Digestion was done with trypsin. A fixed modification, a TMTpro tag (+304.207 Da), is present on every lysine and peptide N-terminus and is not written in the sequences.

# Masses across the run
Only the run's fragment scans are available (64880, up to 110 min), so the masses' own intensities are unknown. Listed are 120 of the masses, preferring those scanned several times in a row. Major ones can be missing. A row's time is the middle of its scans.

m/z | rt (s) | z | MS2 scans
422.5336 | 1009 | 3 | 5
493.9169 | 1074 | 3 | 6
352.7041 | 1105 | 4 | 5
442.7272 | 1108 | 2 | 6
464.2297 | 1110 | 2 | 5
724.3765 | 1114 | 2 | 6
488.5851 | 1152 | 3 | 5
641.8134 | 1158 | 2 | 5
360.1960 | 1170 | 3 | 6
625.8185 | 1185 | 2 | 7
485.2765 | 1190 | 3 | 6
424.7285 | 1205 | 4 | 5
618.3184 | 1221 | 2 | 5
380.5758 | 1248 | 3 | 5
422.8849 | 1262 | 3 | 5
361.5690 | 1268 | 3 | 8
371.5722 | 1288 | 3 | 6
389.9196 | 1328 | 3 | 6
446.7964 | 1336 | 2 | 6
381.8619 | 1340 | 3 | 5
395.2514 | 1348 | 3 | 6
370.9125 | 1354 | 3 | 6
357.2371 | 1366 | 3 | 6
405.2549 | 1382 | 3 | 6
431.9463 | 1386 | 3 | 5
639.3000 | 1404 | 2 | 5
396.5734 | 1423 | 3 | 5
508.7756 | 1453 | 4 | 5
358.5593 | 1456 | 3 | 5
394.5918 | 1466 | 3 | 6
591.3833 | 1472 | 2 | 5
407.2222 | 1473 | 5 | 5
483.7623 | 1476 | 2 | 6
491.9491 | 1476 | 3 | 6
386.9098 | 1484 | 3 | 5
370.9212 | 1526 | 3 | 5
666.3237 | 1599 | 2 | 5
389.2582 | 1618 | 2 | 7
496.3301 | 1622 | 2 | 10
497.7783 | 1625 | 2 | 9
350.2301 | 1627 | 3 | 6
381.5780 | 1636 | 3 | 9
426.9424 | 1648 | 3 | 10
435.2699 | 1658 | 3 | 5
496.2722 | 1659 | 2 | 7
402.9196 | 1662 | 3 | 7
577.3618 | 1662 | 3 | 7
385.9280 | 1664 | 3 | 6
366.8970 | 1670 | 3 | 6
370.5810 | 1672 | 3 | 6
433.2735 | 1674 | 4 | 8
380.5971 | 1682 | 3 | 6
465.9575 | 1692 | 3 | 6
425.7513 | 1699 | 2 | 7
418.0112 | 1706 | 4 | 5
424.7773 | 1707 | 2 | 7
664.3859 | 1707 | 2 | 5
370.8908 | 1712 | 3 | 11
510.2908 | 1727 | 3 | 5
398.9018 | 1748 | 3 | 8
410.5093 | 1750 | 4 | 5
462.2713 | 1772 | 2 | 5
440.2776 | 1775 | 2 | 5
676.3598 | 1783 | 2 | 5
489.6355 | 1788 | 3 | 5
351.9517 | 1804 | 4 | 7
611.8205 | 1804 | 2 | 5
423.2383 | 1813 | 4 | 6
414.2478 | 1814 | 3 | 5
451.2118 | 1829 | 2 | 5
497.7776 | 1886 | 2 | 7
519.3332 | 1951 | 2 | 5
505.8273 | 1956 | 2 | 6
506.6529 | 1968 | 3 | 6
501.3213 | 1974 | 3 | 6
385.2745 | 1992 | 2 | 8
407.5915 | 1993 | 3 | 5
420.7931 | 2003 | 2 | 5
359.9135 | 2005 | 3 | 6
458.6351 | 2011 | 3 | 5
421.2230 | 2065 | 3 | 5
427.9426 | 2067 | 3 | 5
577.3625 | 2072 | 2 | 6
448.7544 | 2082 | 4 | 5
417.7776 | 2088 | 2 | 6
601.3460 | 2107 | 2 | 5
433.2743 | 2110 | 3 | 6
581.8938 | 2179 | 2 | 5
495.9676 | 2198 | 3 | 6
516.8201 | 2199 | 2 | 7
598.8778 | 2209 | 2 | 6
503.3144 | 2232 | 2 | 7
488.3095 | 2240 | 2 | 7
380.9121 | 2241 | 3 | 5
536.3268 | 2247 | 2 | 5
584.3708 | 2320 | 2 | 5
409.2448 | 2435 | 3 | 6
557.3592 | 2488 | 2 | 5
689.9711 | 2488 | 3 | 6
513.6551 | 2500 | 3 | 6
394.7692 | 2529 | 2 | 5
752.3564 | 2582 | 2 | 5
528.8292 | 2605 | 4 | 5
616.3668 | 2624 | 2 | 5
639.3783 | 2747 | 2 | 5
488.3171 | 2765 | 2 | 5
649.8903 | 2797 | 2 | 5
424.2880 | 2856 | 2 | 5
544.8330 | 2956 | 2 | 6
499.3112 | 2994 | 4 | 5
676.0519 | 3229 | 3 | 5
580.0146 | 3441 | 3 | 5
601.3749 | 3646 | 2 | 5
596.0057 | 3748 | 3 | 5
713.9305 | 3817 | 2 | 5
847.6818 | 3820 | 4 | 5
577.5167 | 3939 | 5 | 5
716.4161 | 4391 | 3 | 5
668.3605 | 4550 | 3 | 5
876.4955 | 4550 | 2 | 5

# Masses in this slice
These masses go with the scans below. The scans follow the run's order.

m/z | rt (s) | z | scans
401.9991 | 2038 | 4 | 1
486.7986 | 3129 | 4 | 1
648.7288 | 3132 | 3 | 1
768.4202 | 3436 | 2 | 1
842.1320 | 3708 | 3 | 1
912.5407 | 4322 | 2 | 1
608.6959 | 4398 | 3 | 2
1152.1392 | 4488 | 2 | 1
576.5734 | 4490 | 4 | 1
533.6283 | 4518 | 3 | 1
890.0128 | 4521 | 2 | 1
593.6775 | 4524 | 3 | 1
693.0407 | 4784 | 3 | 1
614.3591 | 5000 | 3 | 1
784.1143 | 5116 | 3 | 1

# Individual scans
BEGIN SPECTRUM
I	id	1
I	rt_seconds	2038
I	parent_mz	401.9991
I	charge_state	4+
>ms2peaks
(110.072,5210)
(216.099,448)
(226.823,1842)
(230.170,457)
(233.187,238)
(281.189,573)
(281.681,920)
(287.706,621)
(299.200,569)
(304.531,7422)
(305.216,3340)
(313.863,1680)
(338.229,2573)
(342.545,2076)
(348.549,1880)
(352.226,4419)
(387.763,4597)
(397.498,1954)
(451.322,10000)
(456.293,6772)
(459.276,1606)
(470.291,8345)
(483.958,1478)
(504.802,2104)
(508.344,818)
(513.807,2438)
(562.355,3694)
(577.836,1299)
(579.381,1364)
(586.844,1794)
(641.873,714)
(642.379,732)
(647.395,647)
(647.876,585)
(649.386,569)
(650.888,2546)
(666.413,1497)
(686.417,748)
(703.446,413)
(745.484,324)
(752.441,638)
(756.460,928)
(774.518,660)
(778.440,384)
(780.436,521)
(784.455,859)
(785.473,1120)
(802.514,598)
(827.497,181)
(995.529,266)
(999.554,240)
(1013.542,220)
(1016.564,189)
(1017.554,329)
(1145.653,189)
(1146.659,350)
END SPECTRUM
Sequence: LREVHSQK, 99%
Ion assignments:
mz,ion
110.072,immonium H
216.099,internal-SQ
281.681,y2-NH3++
287.706,b2++
305.216,tag ion
313.863,b5+++
352.226,b3++
397.498,precursor-H2O++++
451.322,y1
470.291,b5++
504.802,b6-H2O++
513.807,b6++
562.355,y2-NH3
577.836,b7++
579.381,y2
649.386,y3-NH3
666.413,y3
686.417,b3-NH3
703.446,b3
774.518,a4
802.514,b4

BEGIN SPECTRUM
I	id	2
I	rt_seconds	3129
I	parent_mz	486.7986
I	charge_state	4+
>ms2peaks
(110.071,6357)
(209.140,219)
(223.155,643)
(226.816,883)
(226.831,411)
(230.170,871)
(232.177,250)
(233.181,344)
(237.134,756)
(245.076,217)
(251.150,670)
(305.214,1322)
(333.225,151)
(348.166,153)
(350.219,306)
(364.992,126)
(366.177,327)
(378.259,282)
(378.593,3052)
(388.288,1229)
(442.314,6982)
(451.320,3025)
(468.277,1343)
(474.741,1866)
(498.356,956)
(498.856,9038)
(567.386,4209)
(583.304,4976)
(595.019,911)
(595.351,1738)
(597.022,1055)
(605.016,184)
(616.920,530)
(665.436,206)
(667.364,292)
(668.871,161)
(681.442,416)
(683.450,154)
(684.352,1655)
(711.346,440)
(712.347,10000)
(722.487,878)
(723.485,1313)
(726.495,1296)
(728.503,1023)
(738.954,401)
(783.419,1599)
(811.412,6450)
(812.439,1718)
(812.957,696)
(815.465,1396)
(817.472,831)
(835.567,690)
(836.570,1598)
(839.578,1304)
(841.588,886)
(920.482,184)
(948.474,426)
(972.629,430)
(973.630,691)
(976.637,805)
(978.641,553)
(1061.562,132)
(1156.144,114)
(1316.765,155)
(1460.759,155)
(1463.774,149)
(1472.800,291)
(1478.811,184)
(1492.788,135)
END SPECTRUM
Sequence: YDEVHLKK, 99%
Ion assignments:
mz,ion
110.071,immonium H
209.140,internal-VH-CO
223.155,internal-HL-CO
237.134,internal-VH
245.076,internal-DE
251.150,internal-HL
305.214,tag ion
348.166,internal-EVH-H2O
350.219,internal-VHL
366.177,internal-EVH
378.593,y4+++
442.314,y2++
451.320,y1
468.277,b1
474.741,b5++
498.856,y3++
567.386,y4++
583.304,b2
616.920,y5++
681.442,y6++
683.450,internal-HLK
684.352,a3
712.347,b3
738.954,y7++
783.419,a4
811.412,b4
920.482,a5
948.474,b5
1061.562,b6

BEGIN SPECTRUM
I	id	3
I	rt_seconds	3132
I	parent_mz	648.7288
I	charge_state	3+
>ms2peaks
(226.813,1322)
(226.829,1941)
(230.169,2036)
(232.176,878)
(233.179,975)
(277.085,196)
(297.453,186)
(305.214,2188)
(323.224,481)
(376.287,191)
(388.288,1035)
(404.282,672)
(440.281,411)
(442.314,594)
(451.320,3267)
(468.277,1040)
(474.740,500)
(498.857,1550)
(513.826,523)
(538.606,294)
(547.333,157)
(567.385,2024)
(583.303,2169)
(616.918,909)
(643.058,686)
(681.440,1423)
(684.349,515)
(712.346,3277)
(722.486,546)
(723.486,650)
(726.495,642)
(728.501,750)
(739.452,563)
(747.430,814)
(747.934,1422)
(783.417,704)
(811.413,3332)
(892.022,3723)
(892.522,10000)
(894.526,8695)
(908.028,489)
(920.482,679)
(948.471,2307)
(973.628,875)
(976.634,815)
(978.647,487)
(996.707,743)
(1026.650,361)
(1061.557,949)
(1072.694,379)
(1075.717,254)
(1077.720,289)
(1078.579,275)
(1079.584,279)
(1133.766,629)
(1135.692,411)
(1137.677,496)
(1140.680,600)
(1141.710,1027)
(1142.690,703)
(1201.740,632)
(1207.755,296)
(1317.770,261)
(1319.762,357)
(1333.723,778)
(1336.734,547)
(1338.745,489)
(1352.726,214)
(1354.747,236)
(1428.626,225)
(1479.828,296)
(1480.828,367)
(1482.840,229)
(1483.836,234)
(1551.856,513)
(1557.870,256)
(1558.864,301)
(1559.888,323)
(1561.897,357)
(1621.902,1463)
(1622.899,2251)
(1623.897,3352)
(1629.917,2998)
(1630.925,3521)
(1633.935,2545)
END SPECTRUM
The same neutral mass as scan 2, at another charge and at about the same time. The peaks in common include scan 2's b5++, b6, y1, y2++, y3++, y4++, y5++ and y6++.
Sequence: YDEVHLKK, 99%
Ion assignments:
mz,ion
305.214,tag ion
440.281,a1
442.314,y2++
451.320,y1
468.277,b1
474.740,b5++
498.857,y3++
567.385,y4++
583.303,b2
616.918,y5++
643.058,precursor-NH3+++
681.440,y6++
684.349,a3
712.346,b3
747.430,b7++
747.934,b7++ isotope
783.417,a4
811.413,b4
920.482,a5
948.471,b5
996.707,y3
1061.557,b6
1133.766,y4

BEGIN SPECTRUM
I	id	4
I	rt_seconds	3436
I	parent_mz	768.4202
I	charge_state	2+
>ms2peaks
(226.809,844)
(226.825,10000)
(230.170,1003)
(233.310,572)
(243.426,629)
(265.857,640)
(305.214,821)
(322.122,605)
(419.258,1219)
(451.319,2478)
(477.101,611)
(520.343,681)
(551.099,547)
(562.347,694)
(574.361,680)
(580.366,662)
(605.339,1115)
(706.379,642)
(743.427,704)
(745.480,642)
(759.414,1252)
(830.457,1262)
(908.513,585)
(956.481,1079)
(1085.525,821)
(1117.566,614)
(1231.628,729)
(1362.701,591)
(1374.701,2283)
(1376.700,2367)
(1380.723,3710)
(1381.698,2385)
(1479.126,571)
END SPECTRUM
Sequence: NWTSYEK, 99%
Ion assignments:
mz,ion
305.214,tag ion
419.258,b1
451.319,y1
562.347,y2-H2O
580.366,y2
605.339,b2
706.379,b3
743.427,y3
759.414,precursor-H2O++
830.457,y4
956.481,b5
1085.525,b6

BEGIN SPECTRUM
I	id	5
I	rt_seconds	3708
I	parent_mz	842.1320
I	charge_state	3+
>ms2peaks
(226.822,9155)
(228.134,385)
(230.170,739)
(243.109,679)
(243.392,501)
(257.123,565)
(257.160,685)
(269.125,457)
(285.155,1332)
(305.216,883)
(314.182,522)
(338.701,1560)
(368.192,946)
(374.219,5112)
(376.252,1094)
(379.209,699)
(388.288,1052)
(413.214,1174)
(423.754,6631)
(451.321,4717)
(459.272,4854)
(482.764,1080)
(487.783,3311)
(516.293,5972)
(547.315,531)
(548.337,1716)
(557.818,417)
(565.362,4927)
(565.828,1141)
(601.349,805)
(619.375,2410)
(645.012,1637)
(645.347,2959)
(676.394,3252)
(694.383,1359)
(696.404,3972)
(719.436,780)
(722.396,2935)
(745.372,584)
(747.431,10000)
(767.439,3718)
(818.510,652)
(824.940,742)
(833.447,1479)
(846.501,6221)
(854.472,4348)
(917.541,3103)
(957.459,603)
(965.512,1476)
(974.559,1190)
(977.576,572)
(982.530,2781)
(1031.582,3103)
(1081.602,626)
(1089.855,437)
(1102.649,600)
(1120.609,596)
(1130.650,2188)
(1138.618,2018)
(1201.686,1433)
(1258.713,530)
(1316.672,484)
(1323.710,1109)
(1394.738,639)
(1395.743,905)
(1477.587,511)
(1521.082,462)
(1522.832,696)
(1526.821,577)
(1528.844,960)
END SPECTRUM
Sequence: ATAAGAVAGGVAGQGVQSAMNK, 99%
Ion assignments:
mz,ion
228.134,internal-VQ
243.109,internal-GQG
257.123,internal-AGQ
285.155,internal-QGV
305.216,tag ion
376.252,b1
413.214,internal-QGVQ
451.321,y1
482.764,y6-H2O++
548.337,b3
565.362,y2
619.375,b4
676.394,b5
696.404,y3
719.436,a6
747.431,b6
767.439,y4
818.510,a7
846.501,b7
854.472,y5
917.541,b8
965.512,y6-NH3
974.559,b9
982.530,y6
1031.582,b10
1081.602,y7
1102.649,a11
1120.609,y8-H2O
1130.650,b11
1138.618,y8
1201.686,b12
1258.713,b13
1323.710,y10
1394.738,y11
1395.743,y11 isotope

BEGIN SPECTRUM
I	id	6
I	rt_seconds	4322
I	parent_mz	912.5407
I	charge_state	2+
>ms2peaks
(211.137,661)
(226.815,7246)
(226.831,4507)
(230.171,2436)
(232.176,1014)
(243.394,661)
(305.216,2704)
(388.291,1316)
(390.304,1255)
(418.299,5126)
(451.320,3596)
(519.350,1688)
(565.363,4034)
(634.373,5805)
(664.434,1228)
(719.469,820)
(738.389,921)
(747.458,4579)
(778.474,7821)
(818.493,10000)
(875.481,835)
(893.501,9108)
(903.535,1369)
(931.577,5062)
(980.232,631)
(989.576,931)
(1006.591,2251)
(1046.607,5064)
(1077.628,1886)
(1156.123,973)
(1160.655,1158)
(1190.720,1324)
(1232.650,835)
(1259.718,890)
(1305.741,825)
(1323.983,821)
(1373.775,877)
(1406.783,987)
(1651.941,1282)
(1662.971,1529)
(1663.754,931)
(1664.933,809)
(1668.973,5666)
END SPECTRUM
Sequence: LTDLAIN(+0.98)NVNK, 50% / LTDLALN(+0.98)NVNK, 50%
The sequence fits with Ile and with Leu.
Ion assignments (first sequence):
mz,ion
305.216,tag ion
390.304,a1
418.299,b1
451.320,y1
519.350,b2
565.363,y2
634.373,b3
664.434,y3
747.458,b4
778.474,y4
818.493,b5
893.501,y5
903.535,precursor-H2O++
931.577,b6
1006.591,y6
1046.607,b7
1077.628,y7
1160.655,b8
1190.720,y8
1259.718,b9
1305.741,y9
1373.775,b10
1406.783,y10

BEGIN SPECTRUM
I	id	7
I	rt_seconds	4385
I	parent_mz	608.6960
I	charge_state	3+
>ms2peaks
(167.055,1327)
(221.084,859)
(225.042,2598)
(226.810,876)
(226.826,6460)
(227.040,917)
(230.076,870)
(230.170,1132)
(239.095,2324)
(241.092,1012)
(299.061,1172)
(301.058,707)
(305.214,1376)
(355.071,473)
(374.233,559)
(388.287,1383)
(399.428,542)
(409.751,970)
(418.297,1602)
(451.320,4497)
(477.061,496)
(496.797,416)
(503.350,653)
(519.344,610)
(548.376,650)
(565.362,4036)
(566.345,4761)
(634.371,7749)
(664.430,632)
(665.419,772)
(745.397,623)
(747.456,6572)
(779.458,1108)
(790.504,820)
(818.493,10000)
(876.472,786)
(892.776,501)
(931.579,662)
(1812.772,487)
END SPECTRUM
Sequence: LTDLAINNVN(+0.98)K, 35% / LTDLALNNVN(+0.98)K, 35% / LTDLAINN(+0.98)VNK, 30%
Ion assignments (first sequence):
mz,ion
305.214,tag ion
418.297,b1
451.320,y1
519.344,b2
566.345,y2
634.371,b3
665.419,y3
747.456,b4
779.458,y4
818.493,b5
876.472,y5-NH3
931.579,b6

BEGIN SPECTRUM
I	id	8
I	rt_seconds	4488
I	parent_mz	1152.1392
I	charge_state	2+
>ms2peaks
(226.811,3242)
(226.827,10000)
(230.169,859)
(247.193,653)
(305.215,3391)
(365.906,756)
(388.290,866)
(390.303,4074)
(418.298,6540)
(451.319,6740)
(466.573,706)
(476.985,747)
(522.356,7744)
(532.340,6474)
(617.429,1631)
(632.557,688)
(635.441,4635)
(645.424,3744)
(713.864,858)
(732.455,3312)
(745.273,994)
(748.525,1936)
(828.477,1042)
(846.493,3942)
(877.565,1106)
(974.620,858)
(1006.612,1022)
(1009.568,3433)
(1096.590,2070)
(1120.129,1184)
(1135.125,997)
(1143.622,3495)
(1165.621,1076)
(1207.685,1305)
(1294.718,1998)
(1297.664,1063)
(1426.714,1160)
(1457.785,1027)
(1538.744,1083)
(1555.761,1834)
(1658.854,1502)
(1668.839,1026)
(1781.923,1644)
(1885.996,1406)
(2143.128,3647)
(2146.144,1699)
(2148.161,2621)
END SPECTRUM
Sequence: INISNYSSNEELLAK, 99%
Ion assignments:
mz,ion
305.215,tag ion
390.303,a1
418.298,b1
451.319,y1
522.356,y2
532.340,b2
617.429,a3
635.441,y3
645.424,b3
732.455,b4
748.525,y4
846.493,b5
877.565,y5
1006.612,y6
1009.568,b6
1096.590,b7
1143.622,precursor-NH3++
1165.621,b8-H2O
1207.685,y8
1294.718,y9
1297.664,b9
1426.714,b10
1457.785,y10
1538.744,b11-NH3
1555.761,b11
1658.854,y12
1668.839,b12
1781.923,b13
1885.996,y14

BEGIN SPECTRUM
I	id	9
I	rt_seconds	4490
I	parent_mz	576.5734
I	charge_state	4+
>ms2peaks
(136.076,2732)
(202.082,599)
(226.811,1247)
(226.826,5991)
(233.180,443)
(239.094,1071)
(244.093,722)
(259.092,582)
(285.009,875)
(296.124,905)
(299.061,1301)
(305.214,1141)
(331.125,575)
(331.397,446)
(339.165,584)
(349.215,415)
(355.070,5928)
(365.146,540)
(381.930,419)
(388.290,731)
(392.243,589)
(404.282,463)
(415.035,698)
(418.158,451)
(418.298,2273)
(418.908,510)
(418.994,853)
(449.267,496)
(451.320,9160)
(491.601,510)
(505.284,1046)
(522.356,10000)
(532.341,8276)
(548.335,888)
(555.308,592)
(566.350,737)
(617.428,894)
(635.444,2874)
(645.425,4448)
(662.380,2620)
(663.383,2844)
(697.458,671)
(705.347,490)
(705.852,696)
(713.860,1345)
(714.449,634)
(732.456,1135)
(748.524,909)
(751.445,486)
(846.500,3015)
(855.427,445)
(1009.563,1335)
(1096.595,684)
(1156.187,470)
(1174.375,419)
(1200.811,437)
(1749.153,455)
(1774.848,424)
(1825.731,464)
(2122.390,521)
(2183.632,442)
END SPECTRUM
Same neutral mass as scan 8, at another charge and at about the same time. Shared peaks include scan 8's b4, b5, b6, b7, y1, y2, y3 and y4.
Sequence: INISNYSSNEELLAK, 99%
Ion assignments:
mz,ion
136.076,immonium Y
202.082,internal-SN
244.093,internal-NE
259.092,internal-EE
305.214,tag ion
331.125,internal-SNE
365.146,internal-SNY
418.158,internal-SSNE
418.298,b1
451.320,y1
522.356,y2
532.341,b2
617.428,a3
635.444,y3
645.425,b3
714.449,b4-H2O
732.456,b4
748.524,y4
846.500,b5
1009.563,b6
1096.595,b7

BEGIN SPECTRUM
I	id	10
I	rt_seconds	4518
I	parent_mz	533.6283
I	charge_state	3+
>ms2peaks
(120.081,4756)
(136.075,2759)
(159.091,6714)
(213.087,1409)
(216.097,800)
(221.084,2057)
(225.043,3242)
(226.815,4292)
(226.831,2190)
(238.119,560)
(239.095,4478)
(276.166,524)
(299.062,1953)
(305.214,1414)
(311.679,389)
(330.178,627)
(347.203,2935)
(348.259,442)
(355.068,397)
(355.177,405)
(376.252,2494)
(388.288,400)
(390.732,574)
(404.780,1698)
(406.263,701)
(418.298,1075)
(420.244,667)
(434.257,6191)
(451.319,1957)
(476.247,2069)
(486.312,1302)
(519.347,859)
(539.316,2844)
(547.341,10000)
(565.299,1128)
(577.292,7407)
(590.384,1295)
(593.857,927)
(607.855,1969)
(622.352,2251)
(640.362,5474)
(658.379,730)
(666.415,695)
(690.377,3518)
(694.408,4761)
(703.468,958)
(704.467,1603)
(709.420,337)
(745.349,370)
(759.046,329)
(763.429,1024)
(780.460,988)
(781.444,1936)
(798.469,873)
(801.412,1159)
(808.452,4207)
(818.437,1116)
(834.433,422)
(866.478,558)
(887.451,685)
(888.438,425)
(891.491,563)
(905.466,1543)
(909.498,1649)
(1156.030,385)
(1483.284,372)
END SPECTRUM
Sequence: EIFSQLTEATR, 99%
Ion assignments:
mz,ion
120.081,immonium F
216.097,internal-SQ
276.166,y2
305.214,tag ion
330.178,y3-NH3
347.203,y3
406.263,a1
434.257,b1
476.247,y4
519.347,a2
547.341,b2
577.292,y5
666.415,a3
690.377,y6
694.408,b3
763.429,b4-H2O
781.444,b4
801.412,y7-NH3
818.437,y7
887.451,y8-H2O
888.438,y8-NH3
891.491,b5-H2O
905.466,y8
909.498,b5

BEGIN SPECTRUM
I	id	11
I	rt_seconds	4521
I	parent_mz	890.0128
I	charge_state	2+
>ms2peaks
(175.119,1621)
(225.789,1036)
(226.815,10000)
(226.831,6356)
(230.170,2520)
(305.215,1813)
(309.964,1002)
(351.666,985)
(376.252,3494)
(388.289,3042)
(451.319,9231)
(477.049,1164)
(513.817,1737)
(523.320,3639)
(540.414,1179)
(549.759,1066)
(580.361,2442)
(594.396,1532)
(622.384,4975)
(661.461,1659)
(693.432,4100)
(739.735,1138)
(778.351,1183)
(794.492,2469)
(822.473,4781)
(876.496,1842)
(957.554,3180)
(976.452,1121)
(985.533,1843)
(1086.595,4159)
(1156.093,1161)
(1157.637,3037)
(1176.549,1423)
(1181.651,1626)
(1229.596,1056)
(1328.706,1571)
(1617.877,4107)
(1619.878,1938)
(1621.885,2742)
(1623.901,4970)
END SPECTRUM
Sequence: AFVAEYTLEK, 99%
Ion assignments:
mz,ion
305.215,tag ion
376.252,b1
451.319,y1
523.320,b2
580.361,y2
594.396,a3
622.384,b3
693.432,b4
794.492,y4
822.473,b5
957.554,y5
985.533,b6
1086.595,b7
1157.637,y7
1181.651,b8-H2O
1328.706,b9

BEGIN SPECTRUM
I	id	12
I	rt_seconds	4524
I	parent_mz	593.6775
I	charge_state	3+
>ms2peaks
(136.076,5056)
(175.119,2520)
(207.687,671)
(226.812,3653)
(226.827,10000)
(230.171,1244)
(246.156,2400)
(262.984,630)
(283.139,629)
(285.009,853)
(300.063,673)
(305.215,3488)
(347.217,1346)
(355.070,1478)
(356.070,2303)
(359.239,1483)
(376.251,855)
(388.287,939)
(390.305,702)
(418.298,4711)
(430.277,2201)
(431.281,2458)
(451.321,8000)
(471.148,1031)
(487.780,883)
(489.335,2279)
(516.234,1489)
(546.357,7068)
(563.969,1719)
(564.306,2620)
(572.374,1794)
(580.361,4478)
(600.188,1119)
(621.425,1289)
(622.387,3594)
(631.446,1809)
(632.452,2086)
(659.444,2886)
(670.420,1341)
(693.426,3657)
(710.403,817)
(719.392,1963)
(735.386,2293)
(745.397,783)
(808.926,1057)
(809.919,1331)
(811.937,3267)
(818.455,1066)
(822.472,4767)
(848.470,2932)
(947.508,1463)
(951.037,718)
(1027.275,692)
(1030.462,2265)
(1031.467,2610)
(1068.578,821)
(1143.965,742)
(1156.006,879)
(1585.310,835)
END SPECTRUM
Same neutral mass as scan 11, at another charge and at about the same time. Recurring here: scan 11's b1, b3, b4, b5, y1 and y2.
Sequence: AFVAEYTLEK, 99%
Ion assignments:
mz,ion
136.076,immonium Y
305.215,tag ion
376.251,b1
451.321,y1
580.361,y2
622.387,b3
693.426,b4
822.472,b5
1068.578,b7-H2O

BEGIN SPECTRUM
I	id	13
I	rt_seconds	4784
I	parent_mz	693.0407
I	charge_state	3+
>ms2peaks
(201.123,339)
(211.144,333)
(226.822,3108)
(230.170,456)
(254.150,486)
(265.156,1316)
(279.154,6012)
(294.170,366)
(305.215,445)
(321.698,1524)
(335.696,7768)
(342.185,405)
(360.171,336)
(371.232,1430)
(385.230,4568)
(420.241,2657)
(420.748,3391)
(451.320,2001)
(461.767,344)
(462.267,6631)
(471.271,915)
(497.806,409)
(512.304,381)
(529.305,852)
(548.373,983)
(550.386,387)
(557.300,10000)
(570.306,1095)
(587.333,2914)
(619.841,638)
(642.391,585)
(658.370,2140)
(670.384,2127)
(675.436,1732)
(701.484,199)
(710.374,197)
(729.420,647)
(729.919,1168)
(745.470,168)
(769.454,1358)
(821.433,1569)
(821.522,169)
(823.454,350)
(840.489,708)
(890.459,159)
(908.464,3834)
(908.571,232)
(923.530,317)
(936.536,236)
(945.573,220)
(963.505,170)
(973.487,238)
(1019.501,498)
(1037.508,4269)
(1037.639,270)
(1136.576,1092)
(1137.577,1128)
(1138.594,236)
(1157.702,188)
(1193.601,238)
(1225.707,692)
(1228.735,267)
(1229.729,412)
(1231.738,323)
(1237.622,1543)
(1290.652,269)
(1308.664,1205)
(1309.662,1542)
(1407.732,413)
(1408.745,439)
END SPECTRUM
Sequence: DHLVATVESYAPLMAR, 99%
Ion assignments:
mz,ion
201.123,internal-TV
211.144,internal-PL
279.154,b2++
294.170,y5++
305.215,tag ion
335.696,b3++
342.185,internal-PLM
360.171,y3-NH3
385.230,b4++
420.241,b1
420.748,b5++
462.267,b6-H2O++
471.271,b6++
529.305,a2
557.300,b2
570.306,y5-NH3
587.333,y5
619.841,b9-H2O++
642.391,a3
658.370,y6
670.384,b3
710.374,b10++
769.454,b4
821.433,y7
840.489,b5
890.459,y8-H2O
908.464,y8
923.530,b6-H2O
1019.501,y9-H2O
1037.508,y9
1136.576,y10
1137.577,y10 isotope
1237.622,y11
1290.652,y12-H2O
1308.664,y12
1309.662,y12 isotope
1407.732,y13
1408.745,y13 isotope

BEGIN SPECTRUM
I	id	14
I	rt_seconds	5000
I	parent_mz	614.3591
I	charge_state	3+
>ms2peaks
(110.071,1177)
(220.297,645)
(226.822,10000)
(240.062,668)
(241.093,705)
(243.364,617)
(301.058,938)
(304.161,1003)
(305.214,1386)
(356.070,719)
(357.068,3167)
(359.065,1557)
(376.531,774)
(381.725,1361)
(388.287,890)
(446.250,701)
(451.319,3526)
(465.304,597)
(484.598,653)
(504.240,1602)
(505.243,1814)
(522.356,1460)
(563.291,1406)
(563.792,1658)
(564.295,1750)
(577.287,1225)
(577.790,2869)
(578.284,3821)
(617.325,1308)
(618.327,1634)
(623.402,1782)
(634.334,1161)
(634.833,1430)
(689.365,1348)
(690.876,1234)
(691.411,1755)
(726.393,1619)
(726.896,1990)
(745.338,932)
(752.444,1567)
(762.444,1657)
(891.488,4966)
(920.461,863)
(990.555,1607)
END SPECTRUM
Sequence: W(+15.99)ALAEVVETAK, 70%
Ion assignments:
mz,ion
305.214,tag ion
451.319,y1
522.356,y2
623.402,y3
691.411,b3
752.444,y4
762.444,b4
891.488,b5
990.555,b6

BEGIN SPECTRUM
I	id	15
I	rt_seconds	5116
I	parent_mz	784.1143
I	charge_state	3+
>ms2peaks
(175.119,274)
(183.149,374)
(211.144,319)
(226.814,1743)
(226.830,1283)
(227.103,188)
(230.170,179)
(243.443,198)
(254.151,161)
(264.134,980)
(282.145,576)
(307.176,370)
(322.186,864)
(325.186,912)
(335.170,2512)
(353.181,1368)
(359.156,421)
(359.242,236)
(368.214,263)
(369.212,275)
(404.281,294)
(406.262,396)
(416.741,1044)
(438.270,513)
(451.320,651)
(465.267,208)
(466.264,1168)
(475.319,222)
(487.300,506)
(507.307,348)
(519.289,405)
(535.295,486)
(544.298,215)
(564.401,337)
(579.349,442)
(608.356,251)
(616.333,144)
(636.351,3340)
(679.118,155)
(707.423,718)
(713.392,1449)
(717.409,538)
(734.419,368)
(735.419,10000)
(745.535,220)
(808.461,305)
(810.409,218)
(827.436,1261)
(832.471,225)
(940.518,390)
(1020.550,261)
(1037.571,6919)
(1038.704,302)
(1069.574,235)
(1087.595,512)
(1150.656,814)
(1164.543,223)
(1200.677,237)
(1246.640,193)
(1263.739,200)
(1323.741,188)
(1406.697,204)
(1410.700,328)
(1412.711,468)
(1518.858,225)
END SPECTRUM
Sequence: TTQ(+0.98)VPPSALLPLNPEQLAR, 99%
Ion assignments:
mz,ion
175.119,y1
183.149,internal-LP-CO
211.144,internal-LP
227.103,internal-PE
264.134,internal-PPS-H2O
282.145,internal-PPS
325.186,internal-PLN
353.181,internal-PPSA
359.242,y3
369.212,internal-PSAL
406.262,b1
438.270,internal-LPLN
466.264,internal-PPSAL
487.300,y4
507.307,b2
519.289,y9++
579.349,internal-PPSALL
608.356,a3
636.351,b3
707.423,a4
713.392,y6
717.409,b4-H2O
735.419,b4
808.461,y15++
810.409,y7-NH3
827.436,y7
832.471,b5
940.518,y8
1020.550,y9-NH3
1037.571,y9
1069.574,b8-H2O
1087.595,b8
1150.656,y10
1200.677,b9
1263.739,y11
1518.858,y14

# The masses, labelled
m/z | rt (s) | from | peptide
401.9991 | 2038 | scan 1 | LREVHSQK
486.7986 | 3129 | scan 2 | YDEVHLKK
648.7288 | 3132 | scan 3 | YDEVHLKK
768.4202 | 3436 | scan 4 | NWTSYEK
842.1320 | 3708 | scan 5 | ATAAGAVAGGVAGQGVQSAMNK
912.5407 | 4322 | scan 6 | LTDLAIN(+0.98)NVNK (I or L uncertain)
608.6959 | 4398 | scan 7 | LTDLAINNVN(+0.98)K (site uncertain)
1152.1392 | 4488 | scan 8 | INISNYSSNEELLAK
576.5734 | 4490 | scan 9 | INISNYSSNEELLAK
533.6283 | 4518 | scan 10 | EIFSQLTEATR
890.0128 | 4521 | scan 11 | AFVAEYTLEK
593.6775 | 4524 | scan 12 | AFVAEYTLEK
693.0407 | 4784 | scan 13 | DHLVATVESYAPLMAR
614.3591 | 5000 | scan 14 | W(+15.99)ALAEVVETAK (uncertain)
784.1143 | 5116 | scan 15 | TTQ(+0.98)VPPSALLPLNPEQLAR